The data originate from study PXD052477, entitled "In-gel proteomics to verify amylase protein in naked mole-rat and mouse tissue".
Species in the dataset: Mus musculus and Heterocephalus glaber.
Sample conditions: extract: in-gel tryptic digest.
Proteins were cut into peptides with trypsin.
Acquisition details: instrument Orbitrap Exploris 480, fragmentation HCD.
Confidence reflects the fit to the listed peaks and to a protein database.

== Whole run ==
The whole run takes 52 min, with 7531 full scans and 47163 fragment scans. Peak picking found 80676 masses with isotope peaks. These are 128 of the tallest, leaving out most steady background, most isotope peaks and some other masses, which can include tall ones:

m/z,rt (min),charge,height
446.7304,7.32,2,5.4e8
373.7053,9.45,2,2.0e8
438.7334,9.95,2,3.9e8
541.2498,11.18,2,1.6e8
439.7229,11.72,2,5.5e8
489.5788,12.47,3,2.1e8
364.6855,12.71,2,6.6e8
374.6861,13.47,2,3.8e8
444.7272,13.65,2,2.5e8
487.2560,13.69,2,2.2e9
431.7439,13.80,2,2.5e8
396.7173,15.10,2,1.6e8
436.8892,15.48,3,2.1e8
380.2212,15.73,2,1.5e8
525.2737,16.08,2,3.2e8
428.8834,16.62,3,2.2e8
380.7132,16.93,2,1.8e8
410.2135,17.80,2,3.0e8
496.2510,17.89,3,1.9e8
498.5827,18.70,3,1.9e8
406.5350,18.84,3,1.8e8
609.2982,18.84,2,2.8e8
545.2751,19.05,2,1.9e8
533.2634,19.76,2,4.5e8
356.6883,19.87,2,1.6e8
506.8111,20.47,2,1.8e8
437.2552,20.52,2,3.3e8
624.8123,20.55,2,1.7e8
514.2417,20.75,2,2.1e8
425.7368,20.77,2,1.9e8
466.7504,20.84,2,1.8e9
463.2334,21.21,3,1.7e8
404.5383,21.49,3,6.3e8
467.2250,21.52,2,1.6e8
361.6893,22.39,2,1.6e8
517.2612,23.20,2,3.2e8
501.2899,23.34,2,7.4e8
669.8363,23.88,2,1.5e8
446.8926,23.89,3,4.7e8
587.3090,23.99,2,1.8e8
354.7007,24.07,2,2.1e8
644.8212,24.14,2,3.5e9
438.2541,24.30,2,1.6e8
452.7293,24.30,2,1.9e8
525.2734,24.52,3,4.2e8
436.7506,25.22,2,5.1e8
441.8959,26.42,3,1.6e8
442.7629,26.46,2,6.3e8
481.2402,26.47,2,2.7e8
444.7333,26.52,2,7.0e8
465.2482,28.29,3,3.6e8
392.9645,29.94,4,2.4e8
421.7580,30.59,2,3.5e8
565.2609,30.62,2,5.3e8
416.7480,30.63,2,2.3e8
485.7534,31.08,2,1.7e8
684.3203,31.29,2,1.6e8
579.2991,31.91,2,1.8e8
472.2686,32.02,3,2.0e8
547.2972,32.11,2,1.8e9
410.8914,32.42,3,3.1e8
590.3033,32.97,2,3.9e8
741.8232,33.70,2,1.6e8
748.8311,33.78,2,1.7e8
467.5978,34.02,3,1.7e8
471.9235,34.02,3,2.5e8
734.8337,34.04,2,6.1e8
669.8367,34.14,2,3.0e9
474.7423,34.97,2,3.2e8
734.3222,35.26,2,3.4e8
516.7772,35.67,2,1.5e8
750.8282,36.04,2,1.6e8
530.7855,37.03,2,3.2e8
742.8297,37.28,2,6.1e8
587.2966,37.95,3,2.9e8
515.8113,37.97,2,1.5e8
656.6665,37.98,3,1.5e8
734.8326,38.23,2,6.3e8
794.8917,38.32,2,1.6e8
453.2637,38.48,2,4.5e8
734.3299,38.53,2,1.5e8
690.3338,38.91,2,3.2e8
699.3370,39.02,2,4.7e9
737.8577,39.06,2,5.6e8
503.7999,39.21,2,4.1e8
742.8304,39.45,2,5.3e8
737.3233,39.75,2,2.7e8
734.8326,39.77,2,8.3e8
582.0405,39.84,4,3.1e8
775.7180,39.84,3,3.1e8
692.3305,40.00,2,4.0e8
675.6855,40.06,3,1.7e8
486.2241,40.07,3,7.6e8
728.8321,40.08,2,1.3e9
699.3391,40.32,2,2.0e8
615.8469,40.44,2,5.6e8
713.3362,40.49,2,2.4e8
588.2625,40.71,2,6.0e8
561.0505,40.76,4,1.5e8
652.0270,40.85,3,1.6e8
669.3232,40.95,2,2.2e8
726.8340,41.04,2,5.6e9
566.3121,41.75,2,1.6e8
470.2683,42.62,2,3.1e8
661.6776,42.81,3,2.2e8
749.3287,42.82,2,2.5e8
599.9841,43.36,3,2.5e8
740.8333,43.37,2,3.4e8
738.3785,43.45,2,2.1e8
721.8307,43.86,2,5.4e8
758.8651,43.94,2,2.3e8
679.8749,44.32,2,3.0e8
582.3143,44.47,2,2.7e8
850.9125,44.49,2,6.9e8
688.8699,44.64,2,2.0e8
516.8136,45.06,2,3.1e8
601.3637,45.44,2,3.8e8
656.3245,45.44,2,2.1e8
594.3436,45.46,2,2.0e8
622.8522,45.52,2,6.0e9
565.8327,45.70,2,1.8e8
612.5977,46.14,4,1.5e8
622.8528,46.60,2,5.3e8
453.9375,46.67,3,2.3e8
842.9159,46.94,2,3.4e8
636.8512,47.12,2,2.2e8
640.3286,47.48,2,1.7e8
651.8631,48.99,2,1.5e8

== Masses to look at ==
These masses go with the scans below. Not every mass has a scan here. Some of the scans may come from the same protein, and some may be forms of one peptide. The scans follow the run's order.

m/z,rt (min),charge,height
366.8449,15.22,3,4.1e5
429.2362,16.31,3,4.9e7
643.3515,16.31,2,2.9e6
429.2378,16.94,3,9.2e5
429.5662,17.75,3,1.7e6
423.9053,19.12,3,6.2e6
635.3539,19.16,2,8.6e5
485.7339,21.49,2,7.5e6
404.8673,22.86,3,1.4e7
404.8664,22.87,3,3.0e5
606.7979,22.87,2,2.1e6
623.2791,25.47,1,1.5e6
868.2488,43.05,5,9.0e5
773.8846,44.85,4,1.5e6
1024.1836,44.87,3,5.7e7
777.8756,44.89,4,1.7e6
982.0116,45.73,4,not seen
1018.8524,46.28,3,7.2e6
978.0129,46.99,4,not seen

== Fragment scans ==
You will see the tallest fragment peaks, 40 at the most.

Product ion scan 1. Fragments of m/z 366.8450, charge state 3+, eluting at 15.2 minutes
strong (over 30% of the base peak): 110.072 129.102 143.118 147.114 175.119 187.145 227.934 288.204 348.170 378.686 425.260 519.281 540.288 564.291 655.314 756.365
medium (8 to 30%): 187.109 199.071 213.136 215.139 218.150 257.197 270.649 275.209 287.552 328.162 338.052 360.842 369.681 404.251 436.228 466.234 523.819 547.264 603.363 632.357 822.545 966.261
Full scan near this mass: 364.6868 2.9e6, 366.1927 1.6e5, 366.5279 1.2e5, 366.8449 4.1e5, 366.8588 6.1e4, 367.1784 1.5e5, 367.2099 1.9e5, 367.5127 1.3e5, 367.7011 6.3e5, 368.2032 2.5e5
Assignments: 175.12 y(1) +R; 288.20 y(2) +I; 425.26 y(3) +H; 213.14 y(3)++; 540.29 y(4) +D; 270.65 y(4)++; 655.31 y(5) +D; 328.16 y(5)++; 756.37 y(6) +T; 378.69 y(6)++; 369.68 y(6)-H2O++; 360.84 precursor-H2O+++; 110.07 immonium H
Possible identities: {"QDVTDDHIR": "99%"}
From: Flavin reductase (NADPH) (BLVRB, A0A0P6JUR8, Heterocephalus glaber)

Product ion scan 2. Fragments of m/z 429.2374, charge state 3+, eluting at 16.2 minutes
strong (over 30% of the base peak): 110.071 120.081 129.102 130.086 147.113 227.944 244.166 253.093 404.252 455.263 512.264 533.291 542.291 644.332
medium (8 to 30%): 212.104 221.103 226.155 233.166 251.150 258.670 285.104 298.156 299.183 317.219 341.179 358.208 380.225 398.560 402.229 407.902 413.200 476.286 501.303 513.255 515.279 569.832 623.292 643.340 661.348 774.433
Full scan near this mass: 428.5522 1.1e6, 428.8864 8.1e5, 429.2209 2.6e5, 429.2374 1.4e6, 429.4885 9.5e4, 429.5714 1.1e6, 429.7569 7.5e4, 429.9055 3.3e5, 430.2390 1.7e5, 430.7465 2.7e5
Assignments: 147.11 y(1) +K; 317.22 y(3) +GL; 404.25 y(4) +S; 533.29 y(5) +E; 661.35 y(6) +Q; 774.43 y(7) +L; 501.30 y(9)++ +KV; 569.83 y(10)++ +H; 380.23 y(10)+++; 285.10 b(2) +M[+15.9949]H; 413.20 b(3) +K; 512.26 b(4) +V; 129.10 y(1)-H2O; 130.09 y(1)-NH3; 515.28 y(5)-H2O; 643.34 y(6)-H2O; 644.33 y(6)-NH3; 221.10 b(2)-CH4SO; 407.90 precursor-CH4SO+++; 110.07 immonium H
Possible identities: {"M[+15.9949]HKVLQESGLK": "99%"}
From: Flavin reductase (NADPH) (BLVRB, A0A0P6JUR8, Heterocephalus glaber)

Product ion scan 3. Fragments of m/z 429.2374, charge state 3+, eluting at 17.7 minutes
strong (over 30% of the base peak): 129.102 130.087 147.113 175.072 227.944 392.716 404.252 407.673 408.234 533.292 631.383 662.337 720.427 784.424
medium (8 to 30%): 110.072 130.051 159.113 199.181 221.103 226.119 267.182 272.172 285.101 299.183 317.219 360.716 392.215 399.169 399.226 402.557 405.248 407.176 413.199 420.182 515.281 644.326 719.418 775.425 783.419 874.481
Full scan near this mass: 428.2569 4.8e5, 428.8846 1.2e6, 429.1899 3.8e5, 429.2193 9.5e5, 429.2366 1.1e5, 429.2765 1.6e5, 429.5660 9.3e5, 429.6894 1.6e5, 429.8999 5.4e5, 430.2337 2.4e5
The same precursor as scan 2. The peaks in common include that scan's b(2), b(3), y(1), y(3), y(4) and y(5).
Assignments: 147.11 y(1) +K; 317.22 y(3) +GL; 159.11 y(3)++; 404.25 y(4) +S; 533.29 y(5) +E; 285.10 b(2) +M[+15.9949]H; 413.20 b(3) +K; 129.10 y(1)-H2O; 130.09 y(1)-NH3; 515.28 y(5)-H2O; 644.33 y(6)-NH3; 221.10 b(2)-CH4SO; 110.07 immonium H
Possible identities: {"M[+15.9949]HKVLQESGLK": "99%"}
From: Flavin reductase (NADPH) (BLVRB, A0A0P6JUR8, Heterocephalus glaber)

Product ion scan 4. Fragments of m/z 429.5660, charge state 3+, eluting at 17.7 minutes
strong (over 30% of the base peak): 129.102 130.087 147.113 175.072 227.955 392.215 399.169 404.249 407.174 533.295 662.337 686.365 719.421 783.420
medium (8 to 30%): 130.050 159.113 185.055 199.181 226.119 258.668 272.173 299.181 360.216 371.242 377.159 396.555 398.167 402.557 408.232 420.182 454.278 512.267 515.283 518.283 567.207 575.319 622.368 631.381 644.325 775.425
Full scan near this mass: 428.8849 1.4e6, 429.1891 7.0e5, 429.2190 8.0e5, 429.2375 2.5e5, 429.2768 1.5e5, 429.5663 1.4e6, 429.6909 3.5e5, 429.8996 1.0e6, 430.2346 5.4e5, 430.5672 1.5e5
Relative to scan 2, this peptide measures about 0.99 Da heavier. Shared peaks include scan 2's b(4), y(1), y(4) and y(5). Shifted by that mass: scan 2's y(6) to 662.34, y(7) to 775.43.
Assignments: 147.11 y(1) +K; 159.11 y(3)++ +GL; 404.25 y(4) +S; 533.30 y(5) +E; 662.34 y(6) +Q[+0.9840]; 775.43 y(7) +L; 512.27 b(4); 129.10 y(1)-H2O; 130.09 y(1)-NH3; 515.28 y(5)-H2O; 644.33 y(6)-H2O; 408.23 precursor-CH4SO+++
Possible identities: {"M[+15.9949]HKVLQ[+0.9840]ESGLK": "98%"}
From: Flavin reductase (NADPH) (BLVRB, A0A0P6JUR8, Heterocephalus glaber)

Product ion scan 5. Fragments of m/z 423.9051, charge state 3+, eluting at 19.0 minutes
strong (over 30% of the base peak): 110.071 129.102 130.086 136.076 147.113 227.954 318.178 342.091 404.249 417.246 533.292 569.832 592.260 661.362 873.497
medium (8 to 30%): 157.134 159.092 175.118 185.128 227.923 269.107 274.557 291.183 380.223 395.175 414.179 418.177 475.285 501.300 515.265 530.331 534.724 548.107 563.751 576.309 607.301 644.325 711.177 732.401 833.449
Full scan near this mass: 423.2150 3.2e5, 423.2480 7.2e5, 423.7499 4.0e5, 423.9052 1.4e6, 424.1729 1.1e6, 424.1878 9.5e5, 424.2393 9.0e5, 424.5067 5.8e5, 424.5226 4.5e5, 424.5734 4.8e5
Relative to scan 2, the neutral mass is about 16.00 Da lighter. The peaks in common include that scan's y(1), y(4), y(5), y(6), y(9)++, y(10)++ and y(10)+++. Moved by the same mass: that scan's b(2) to 269.11.
Assignments: 147.11 y(1) +K; 404.25 y(4) +SGL; 533.29 y(5) +E; 661.36 y(6) +Q; 873.50 y(8) +VL; 501.30 y(9)++ +K; 569.83 y(10)++ +H; 380.22 y(10)+++; 269.11 b(2) +MH; 129.10 y(1)-H2O; 130.09 y(1)-NH3; 644.33 y(6)-NH3; 110.07 immonium H
Possible identities: {"MHKVLQESGLK": "99%"}
From: Flavin reductase (NADPH) (BLVRB, A0A0P6JUR8, Heterocephalus glaber)

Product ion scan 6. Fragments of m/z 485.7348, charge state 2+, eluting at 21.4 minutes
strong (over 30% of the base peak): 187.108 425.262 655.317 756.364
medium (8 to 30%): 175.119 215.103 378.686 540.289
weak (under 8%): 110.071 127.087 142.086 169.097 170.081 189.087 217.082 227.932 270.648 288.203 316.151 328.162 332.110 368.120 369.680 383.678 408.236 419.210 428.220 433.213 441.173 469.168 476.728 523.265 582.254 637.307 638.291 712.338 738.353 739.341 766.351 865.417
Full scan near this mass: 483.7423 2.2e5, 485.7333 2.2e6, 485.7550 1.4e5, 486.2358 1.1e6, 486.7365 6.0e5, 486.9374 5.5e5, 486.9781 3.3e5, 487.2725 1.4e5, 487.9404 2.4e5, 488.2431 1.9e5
Against scan 1, the neutral mass is about 128.06 Da lighter. Recurring here: scan 1's y(2), y(3), y(4), y(4)++, y(5), y(5)++, y(6) and y(6)++.
Assignments: 175.12 y(1) +R; 288.20 y(2) +I; 425.26 y(3) +H; 540.29 y(4) +D; 270.65 y(4)++; 655.32 y(5) +D; 328.16 y(5)++; 756.36 y(6) +T; 378.69 y(6)++; 428.22 y(7)++ +V; 215.10 b(2) +DV; 316.15 b(3) +T; 408.24 y(3)-NH3; 523.27 y(4)-NH3; 637.31 y(5)-H2O; 638.29 y(5)-NH3; 738.35 y(6)-H2O; 739.34 y(6)-NH3; 369.68 y(6)-H2O++; 419.21 y(7)-H2O++; 187.11 a(2); 476.73 precursor-H2O++; 189.09 internal TD-CO; 217.08 internal TD; 332.11 internal TDD; 368.12 internal DDH; 469.17 internal TDDH; 110.07 immonium H
Possible identities: {"DVTDDHIR": "99%"}
From: Flavin reductase (NADPH) (BLVRB, A0A0P6JUR8, Heterocephalus glaber)

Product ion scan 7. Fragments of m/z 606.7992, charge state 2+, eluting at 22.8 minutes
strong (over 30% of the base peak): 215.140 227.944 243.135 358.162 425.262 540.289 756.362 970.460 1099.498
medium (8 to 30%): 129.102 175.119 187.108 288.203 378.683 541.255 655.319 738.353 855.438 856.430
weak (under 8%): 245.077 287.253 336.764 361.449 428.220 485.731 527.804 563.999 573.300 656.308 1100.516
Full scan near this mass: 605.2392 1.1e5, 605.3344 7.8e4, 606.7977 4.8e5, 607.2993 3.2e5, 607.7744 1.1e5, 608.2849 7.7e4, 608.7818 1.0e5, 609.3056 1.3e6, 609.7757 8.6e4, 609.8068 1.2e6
Relative to scan 1, this peptide measures about 114.07 Da heavier. The peaks in common include scan 1's y(1), y(2), y(3), y(4), y(5), y(6) and y(6)++.
Assignments: 175.12 y(1) +R; 288.20 y(2) +I; 425.26 y(3) +H; 540.29 y(4) +D; 655.32 y(5) +D; 756.36 y(6) +T; 378.68 y(6)++; 855.44 y(7) +V; 428.22 y(7)++; 970.46 y(8) +D; 485.73 y(8)++; 1099.50 y(9) +Q[+0.9840]; 243.14 b(2) +LQ[+0.9840]; 358.16 b(3) +D; 738.35 y(6)-H2O; 541.26 b(5)-NH3; 215.14 a(2); 245.08 internal Q[+0.9840]D
Possible identities: {"LQ[+0.9840]DVTDDHIR": "99%"}
From: Flavin reductase (NADPH) (BLVRB, A0A0P6JUR8, Heterocephalus glaber)

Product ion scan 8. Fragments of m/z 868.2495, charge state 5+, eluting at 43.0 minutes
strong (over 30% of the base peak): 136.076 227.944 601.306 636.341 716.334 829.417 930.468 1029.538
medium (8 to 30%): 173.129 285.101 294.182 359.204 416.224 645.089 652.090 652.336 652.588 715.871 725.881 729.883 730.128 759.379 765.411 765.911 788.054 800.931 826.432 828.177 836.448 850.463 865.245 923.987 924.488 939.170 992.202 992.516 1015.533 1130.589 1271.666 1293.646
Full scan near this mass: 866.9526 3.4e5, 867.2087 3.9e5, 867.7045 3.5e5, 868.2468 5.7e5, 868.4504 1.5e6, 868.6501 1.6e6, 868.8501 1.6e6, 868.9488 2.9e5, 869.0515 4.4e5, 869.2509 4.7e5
Assignments: 359.20 y(3) +PSR; 416.22 y(4) +G; 601.31 y(6) +GQ; 716.33 y(7) +D; 829.42 y(8) +L; 930.47 y(9) +T; 1029.54 y(10) +V; 1130.59 y(11) +T; 1293.65 y(12) +Y; 285.10 b(2) +M[+15.9949]H; 715.87 b(12)++; 765.41 b(13)++ +V; 800.93 b(14)++ +A; 850.46 b(15)++ +V; 923.99 b(16)++ +M[+15.9949]; 826.43 b(22)+++; 939.17 b(25)+++ +QPL; 1015.53 b(28)+++ +TGA; 136.08 immonium Y; 765.91 b(13)++ iso1; 924.49 b(16)++ iso1
Possible identities: {"M[+15.9949]HKVLQESGLKYVAVM[+15.9949]PPHIGEQPLTGAYTVTLDGQGPSR": "90%"}
From: Flavin reductase (NADPH) (BLVRB, A0A0P6JUR8, Heterocephalus glaber)

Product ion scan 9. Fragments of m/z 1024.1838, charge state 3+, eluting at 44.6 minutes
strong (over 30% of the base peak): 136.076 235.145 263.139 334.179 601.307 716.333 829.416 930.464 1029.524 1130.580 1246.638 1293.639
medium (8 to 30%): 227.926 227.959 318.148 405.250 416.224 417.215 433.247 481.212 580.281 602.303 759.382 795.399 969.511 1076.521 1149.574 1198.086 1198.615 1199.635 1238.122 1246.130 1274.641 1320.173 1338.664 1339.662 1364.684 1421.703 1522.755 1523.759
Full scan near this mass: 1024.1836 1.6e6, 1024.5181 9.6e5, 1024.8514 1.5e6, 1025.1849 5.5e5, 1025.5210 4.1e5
Relative to scan 8, this peptide measures about 1266.68 Da lighter. Recurring here: that scan's y(4), y(6), y(7), y(8), y(9), y(10), y(11) and y(12).
Assignments: 416.22 y(4); 601.31 y(6) +GQ; 716.33 y(7) +D; 829.42 y(8) +L; 930.46 y(9) +T; 1029.52 y(10) +V; 1130.58 y(11) +T; 1293.64 y(12) +Y; 1364.68 y(13) +A; 1421.70 y(14) +G; 1522.76 y(15) +T; 1246.13 y(24)++; 263.14 b(2) +YV; 334.18 b(3) +A; 433.25 b(4) +V; 580.28 b(5) +M[+15.9949]; 1338.66 b(12); 235.15 a(2); 405.25 a(4); 318.15 internal AVM[+15.9949]; 417.22 internal VAVM[+15.9949]; 136.08 immonium Y; 1246.64 y(24)++ iso1; 1339.66 b(12) iso1; 1523.76 y(15) iso1
Possible identities: {"YVAVM[+15.9949]PPHIGEQPLTGAYTVTLDGQGPSR": "99%"}
From: Flavin reductase (NADPH) (BLVRB, A0A0P6JUR8, Heterocephalus glaber)

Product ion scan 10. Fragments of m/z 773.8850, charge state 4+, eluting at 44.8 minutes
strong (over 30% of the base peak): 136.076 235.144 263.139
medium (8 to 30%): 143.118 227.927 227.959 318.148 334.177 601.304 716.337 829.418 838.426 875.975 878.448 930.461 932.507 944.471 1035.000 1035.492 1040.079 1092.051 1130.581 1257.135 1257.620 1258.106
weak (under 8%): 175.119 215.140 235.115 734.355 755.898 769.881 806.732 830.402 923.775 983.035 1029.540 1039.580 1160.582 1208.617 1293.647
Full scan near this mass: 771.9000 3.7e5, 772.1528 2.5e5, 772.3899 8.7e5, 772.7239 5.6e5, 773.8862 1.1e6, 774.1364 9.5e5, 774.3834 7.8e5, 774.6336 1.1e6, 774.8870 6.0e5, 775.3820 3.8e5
Assignments: 175.12 y(1) +R; 601.30 y(6); 716.34 y(7) +D; 829.42 y(8) +L; 930.46 y(9) +T; 1029.54 y(10) +V; 1130.58 y(11) +T; 1293.65 y(12) +Y; 1035.00 y(20)++; 1208.62 y(23)++ +PHI; 1257.14 y(24)++ +P; 838.43 y(24)+++; 263.14 b(2) +YV; 334.18 b(3) +A; 235.14 a(2); 215.14 internal LT; 318.15 internal AVM[+15.9949]; 136.08 immonium Y
Possible identities: {"YVAVM[+15.9949]PPHIGEQPLTGAYTVTLDGQGPSR, carrying a sodium ion in place of a proton (+21.982 Da) at an undetermined site": "40%"}
From: Flavin reductase (NADPH) (BLVRB, A0A0P6JUR8, Heterocephalus glaber), if the peptide is right

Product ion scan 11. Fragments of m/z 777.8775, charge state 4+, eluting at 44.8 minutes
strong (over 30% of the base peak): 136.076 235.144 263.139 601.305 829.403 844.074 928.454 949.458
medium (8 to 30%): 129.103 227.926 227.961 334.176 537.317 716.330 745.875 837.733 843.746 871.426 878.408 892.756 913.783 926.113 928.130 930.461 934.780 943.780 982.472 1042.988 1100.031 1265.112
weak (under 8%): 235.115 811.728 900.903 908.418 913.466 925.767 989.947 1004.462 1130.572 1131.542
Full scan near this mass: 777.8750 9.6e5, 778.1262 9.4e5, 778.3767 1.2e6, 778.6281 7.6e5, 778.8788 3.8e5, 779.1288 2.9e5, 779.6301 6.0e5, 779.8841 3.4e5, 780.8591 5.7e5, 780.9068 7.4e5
Assignments: 601.31 y(6); 716.33 y(7) +D; 829.40 y(8) +L; 930.46 y(9) +T; 1130.57 y(11) +TV; 1042.99 y(20)++; 1265.11 y(24)++; 843.75 y(24)+++; 892.76 y(25)+++ +M[+15.9949]; 925.77 y(26)+++ +V; 949.46 y(27)+++ +A; 982.47 y(28)+++ +V; 263.14 b(2) +YV; 334.18 b(3) +A; 908.42 b(17)++; 989.95 b(18)++ +Y; 1131.54 b(21)-H2O++; 235.14 a(2); 136.08 immonium Y; 844.07 y(24)+++ iso1
Possible identities: {"YVAVM[+15.9949]PPHIGEQPLTGAYTVTLDGQGPSR, carrying a potassium ion in place of a proton (+37.956 Da) at an undetermined site": "40%"}
From: Flavin reductase (NADPH) (BLVRB, A0A0P6JUR8, Heterocephalus glaber), if the peptide is right

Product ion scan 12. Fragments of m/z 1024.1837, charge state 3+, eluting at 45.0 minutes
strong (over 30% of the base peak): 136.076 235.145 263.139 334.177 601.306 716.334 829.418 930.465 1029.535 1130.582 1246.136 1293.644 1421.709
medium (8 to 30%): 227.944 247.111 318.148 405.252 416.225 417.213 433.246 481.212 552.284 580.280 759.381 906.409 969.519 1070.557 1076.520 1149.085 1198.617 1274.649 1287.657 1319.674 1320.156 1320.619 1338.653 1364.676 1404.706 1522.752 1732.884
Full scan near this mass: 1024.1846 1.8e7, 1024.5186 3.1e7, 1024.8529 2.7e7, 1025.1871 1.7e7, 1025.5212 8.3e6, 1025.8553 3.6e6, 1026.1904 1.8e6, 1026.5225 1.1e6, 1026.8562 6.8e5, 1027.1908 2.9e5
The same precursor as scan 9 and at about the same time. The peaks in common include scan 9's y(9), y(10), y(11), y(12), y(13), y(14), y(15) and y(24)++.
Assignments: 416.23 y(4); 601.31 y(6) +GQ; 716.33 y(7) +D; 829.42 y(8) +L; 930.47 y(9) +T; 1029.54 y(10) +V; 1130.58 y(11) +T; 1293.64 y(12) +Y; 1364.68 y(13) +A; 1421.71 y(14) +G; 1522.75 y(15) +T; 1732.88 y(17) +PL; 1149.09 y(22)++; 1246.14 y(24)++ +PP; 1404.71 y(27)++ +AVM[+15.9949]; 263.14 b(2) +YV; 334.18 b(3) +A; 433.25 b(4) +V; 580.28 b(5) +M[+15.9949]; 1338.65 b(12); 1274.65 b(12)-CH4SO; 235.15 a(2); 405.25 a(4); 552.28 a(5); 247.11 internal VM[+15.9949]; 318.15 internal AVM[+15.9949]; 136.08 immonium Y
Possible identities: {"YVAVM[+15.9949]PPHIGEQPLTGAYTVTLDGQGPSR": "99%"}
From: Flavin reductase (NADPH) (BLVRB, A0A0P6JUR8, Heterocephalus glaber)

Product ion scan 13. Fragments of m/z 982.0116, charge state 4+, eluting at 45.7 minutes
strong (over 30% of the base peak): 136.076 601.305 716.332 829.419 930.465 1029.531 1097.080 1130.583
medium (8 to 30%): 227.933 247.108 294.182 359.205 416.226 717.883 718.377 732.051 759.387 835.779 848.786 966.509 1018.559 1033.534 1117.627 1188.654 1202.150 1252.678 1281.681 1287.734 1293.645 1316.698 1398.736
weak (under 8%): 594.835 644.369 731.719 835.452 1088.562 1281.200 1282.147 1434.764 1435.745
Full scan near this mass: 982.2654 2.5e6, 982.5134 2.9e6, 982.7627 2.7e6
Against scan 8, this peptide measures about 412.19 Da lighter. Recurring here: that scan's y(4), y(6), y(7), y(8), y(9), y(10), y(11) and y(12). Moved by the same mass, divided by the ion's charge: that scan's b(14)++ to 594.84 (b(11)++ here), b(15)++ to 644.37 (b(12)++ here), b(16)++ to 717.88 (b(13)++ here).
Assignments: 359.21 y(3) +PSR; 416.23 y(4) +G; 601.31 y(6) +GQ; 716.33 y(7) +D; 829.42 y(8) +L; 930.47 y(9) +T; 1029.53 y(10) +V; 1130.58 y(11) +T; 1293.65 y(12) +Y; 1018.56 b(9); 1117.63 b(10) +V; 1188.65 b(11) +A; 594.84 b(11)++; 1287.73 b(12) +V; 644.37 b(12)++; 1434.76 b(13) +M[+15.9949]; 717.88 b(13)++; 1097.08 b(20)++; 731.72 b(20)+++; 1202.15 b(22)++ +PL; 1252.68 b(23)++ +T; 835.45 b(23)+++; 1316.70 b(25)++ +GA; 1088.56 b(20)-NH3++; 136.08 immonium Y; 732.05 b(20)+++ iso1
Possible identities: {"VLQESGLKYVAVM[+15.9949]PPHIGEQPLTGAYTVTLDGQGPSR": "99%"}
From: Flavin reductase (NADPH) (BLVRB, A0A0P6JUR8, Heterocephalus glaber)

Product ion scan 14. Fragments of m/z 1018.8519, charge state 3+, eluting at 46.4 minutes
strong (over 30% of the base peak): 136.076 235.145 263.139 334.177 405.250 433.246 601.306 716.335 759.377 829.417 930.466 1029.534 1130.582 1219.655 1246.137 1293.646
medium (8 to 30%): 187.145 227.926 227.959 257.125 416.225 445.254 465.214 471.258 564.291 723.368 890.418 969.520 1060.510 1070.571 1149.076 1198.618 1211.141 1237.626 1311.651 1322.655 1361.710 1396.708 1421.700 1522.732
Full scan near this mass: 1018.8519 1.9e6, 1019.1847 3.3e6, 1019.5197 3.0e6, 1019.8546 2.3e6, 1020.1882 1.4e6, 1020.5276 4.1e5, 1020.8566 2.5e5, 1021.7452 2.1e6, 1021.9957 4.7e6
Relative to scan 12, the neutral mass is about 16.00 Da lighter. Shared peaks include scan 12's y(8), y(9), y(10), y(11), y(12), y(14), y(22)++ and y(24)++. Shifted by that mass, divided by the ion's charge: scan 12's b(5) to 564.29, b(12) to 1322.66, y(27)++ to 1396.71.
Assignments: 416.23 y(4); 601.31 y(6) +GQ; 716.34 y(7) +D; 829.42 y(8) +L; 930.47 y(9) +T; 1029.53 y(10) +V; 1130.58 y(11) +T; 1293.65 y(12) +Y; 1421.70 y(14) +GA; 1149.08 y(22)++; 1246.14 y(24)++ +PP; 1311.65 y(25)++ +M; 1396.71 y(27)++ +AV; 263.14 b(2) +YV; 334.18 b(3) +A; 433.25 b(4) +V; 564.29 b(5) +M; 1322.66 b(12); 1237.63 y(24)-NH3++; 235.15 a(2); 405.25 a(4); 445.25 internal PPHI; 136.08 immonium Y
Possible identities: {"YVAVMPPHIGEQPLTGAYTVTLDGQGPSR": "99%"}
From: Flavin reductase (NADPH) (BLVRB, A0A0P6JUR8, Heterocephalus glaber)

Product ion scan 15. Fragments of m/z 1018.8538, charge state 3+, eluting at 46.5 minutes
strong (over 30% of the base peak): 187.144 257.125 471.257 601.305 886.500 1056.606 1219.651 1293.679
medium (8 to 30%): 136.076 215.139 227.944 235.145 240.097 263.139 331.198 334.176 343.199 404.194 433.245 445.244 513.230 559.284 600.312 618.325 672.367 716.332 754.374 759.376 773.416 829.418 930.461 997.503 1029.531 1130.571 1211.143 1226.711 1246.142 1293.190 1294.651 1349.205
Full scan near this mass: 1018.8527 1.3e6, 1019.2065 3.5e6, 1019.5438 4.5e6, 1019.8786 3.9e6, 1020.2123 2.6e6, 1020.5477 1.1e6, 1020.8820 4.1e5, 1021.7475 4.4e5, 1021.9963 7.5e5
Same precursor as scan 14 and at about the same time. Shared peaks include that scan's b(4), y(6), y(7), y(8), y(9), y(10), y(11) and y(24)++.
Assignments: 601.31 y(6); 716.33 y(7) +D; 829.42 y(8) +L; 930.46 y(9) +T; 1029.53 y(10) +V; 1130.57 y(11) +T; 1246.14 y(24)++; 263.14 b(2) +YV; 334.18 b(3) +A; 433.25 b(4) +V; 235.15 a(2); 343.20 internal LTGA; 136.08 immonium Y
Possible identities: {"YVAVMPPHIGEQPLTGAYTVTLDGQGPSR": "90%"}
From: Flavin reductase (NADPH) (BLVRB, A0A0P6JUR8, Heterocephalus glaber)

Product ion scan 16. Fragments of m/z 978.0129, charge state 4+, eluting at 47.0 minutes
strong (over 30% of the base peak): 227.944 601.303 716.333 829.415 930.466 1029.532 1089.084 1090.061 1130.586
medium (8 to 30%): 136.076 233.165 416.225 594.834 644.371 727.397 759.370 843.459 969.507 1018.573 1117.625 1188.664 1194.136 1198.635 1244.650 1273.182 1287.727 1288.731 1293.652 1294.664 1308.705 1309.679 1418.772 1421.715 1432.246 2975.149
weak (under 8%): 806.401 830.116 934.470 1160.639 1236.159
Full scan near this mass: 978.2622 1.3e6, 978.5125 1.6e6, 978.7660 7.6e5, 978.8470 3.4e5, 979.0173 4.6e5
Against scan 13, this peptide measures about 15.99 Da lighter. The peaks in common include scan 13's y(4), y(6), y(7), y(8), y(9), y(10), y(11) and y(12). Shifted by that mass, divided by the ion's charge: that scan's b(13) to 1418.77, b(20)++ to 1089.08, b(22)++ to 1194.14, b(23)+++ to 830.12, b(25)++ to 1308.71.
Assignments: 416.23 y(4); 601.30 y(6) +GQ; 716.33 y(7) +D; 829.42 y(8) +L; 930.47 y(9) +T; 1029.53 y(10) +V; 1130.59 y(11) +T; 1293.65 y(12) +Y; 1421.72 y(14) +GA; 727.40 b(7); 1018.57 b(9) +KY; 1117.63 b(10) +V; 1188.66 b(11) +A; 594.83 b(11)++; 1287.73 b(12) +V; 644.37 b(12)++; 1418.77 b(13) +M; 1089.08 b(20)++; 1194.14 b(22)++ +PL; 1244.65 b(23)++ +T; 830.12 b(23)+++; 1273.18 b(24)++ +G; 1308.71 b(25)++ +A; 1236.16 b(23)-NH3++; 1432.25 b(27)-NH3++; 136.08 immonium Y; 1288.73 b(12) iso1; 1294.66 y(12) iso1
Possible identities: {"VLQESGLKYVAVMPPHIGEQPLTGAYTVTLDGQGPSR": "99%"}
From: Flavin reductase (NADPH) (BLVRB, A0A0P6JUR8, Heterocephalus glaber)

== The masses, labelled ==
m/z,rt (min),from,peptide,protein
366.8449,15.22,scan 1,QDVTDDHIR,BLVRB
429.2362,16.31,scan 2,M[+15.9949]HKVLQESGLK,BLVRB
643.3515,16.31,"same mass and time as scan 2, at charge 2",M[+15.9949]HKVLQESGLK,BLVRB
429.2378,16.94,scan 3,M[+15.9949]HKVLQESGLK,BLVRB
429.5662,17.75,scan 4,M[+15.9949]HKVLQ[+0.9840]ESGLK,BLVRB
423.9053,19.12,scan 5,MHKVLQESGLK,BLVRB
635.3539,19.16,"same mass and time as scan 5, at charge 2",MHKVLQESGLK,BLVRB
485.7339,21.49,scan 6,DVTDDHIR,BLVRB
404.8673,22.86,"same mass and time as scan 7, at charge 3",LQ[+0.9840]DVTDDHIR,BLVRB
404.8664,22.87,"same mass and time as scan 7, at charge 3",LQ[+0.9840]DVTDDHIR,BLVRB
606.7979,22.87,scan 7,LQ[+0.9840]DVTDDHIR,BLVRB
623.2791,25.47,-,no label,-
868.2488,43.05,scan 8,M[+15.9949]HKVLQESGLKYVAVM[+15.9949]PPHIGEQPLTGAYTVTLDGQGPSR,BLVRB
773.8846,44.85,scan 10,"YVAVM[+15.9949]PPHIGEQPLTGAYTVTLDGQGPSR plus a sodium ion in place of a proton (+21.982 Da), site not determined (only a guess)","BLVRB, if the peptide is right"
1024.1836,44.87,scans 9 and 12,YVAVM[+15.9949]PPHIGEQPLTGAYTVTLDGQGPSR,BLVRB
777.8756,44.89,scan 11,YVAVM[+15.9949]PPHIGEQPLTGAYTVTLDGQGPSR + a potassium ion in place of a proton (+37.956 Da) (site open) (only a guess),"BLVRB, if the peptide is right"
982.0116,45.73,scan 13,VLQESGLKYVAVM[+15.9949]PPHIGEQPLTGAYTVTLDGQGPSR,BLVRB
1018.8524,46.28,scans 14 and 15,YVAVMPPHIGEQPLTGAYTVTLDGQGPSR,BLVRB
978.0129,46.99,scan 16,VLQESGLKYVAVMPPHIGEQPLTGAYTVTLDGQGPSR,BLVRB

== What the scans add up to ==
- Scans 1, 2, 3, 4, 5, 6, 7, 8, 9, 12, 13, 14, 15 and 16: 7 peptides of Flavin reductase (NADPH) (BLVRB, A0A0P6JUR8, Heterocephalus glaber). These scans cover residues 125-174 of its 206 residues. Scans 10 and 11 may belong here too.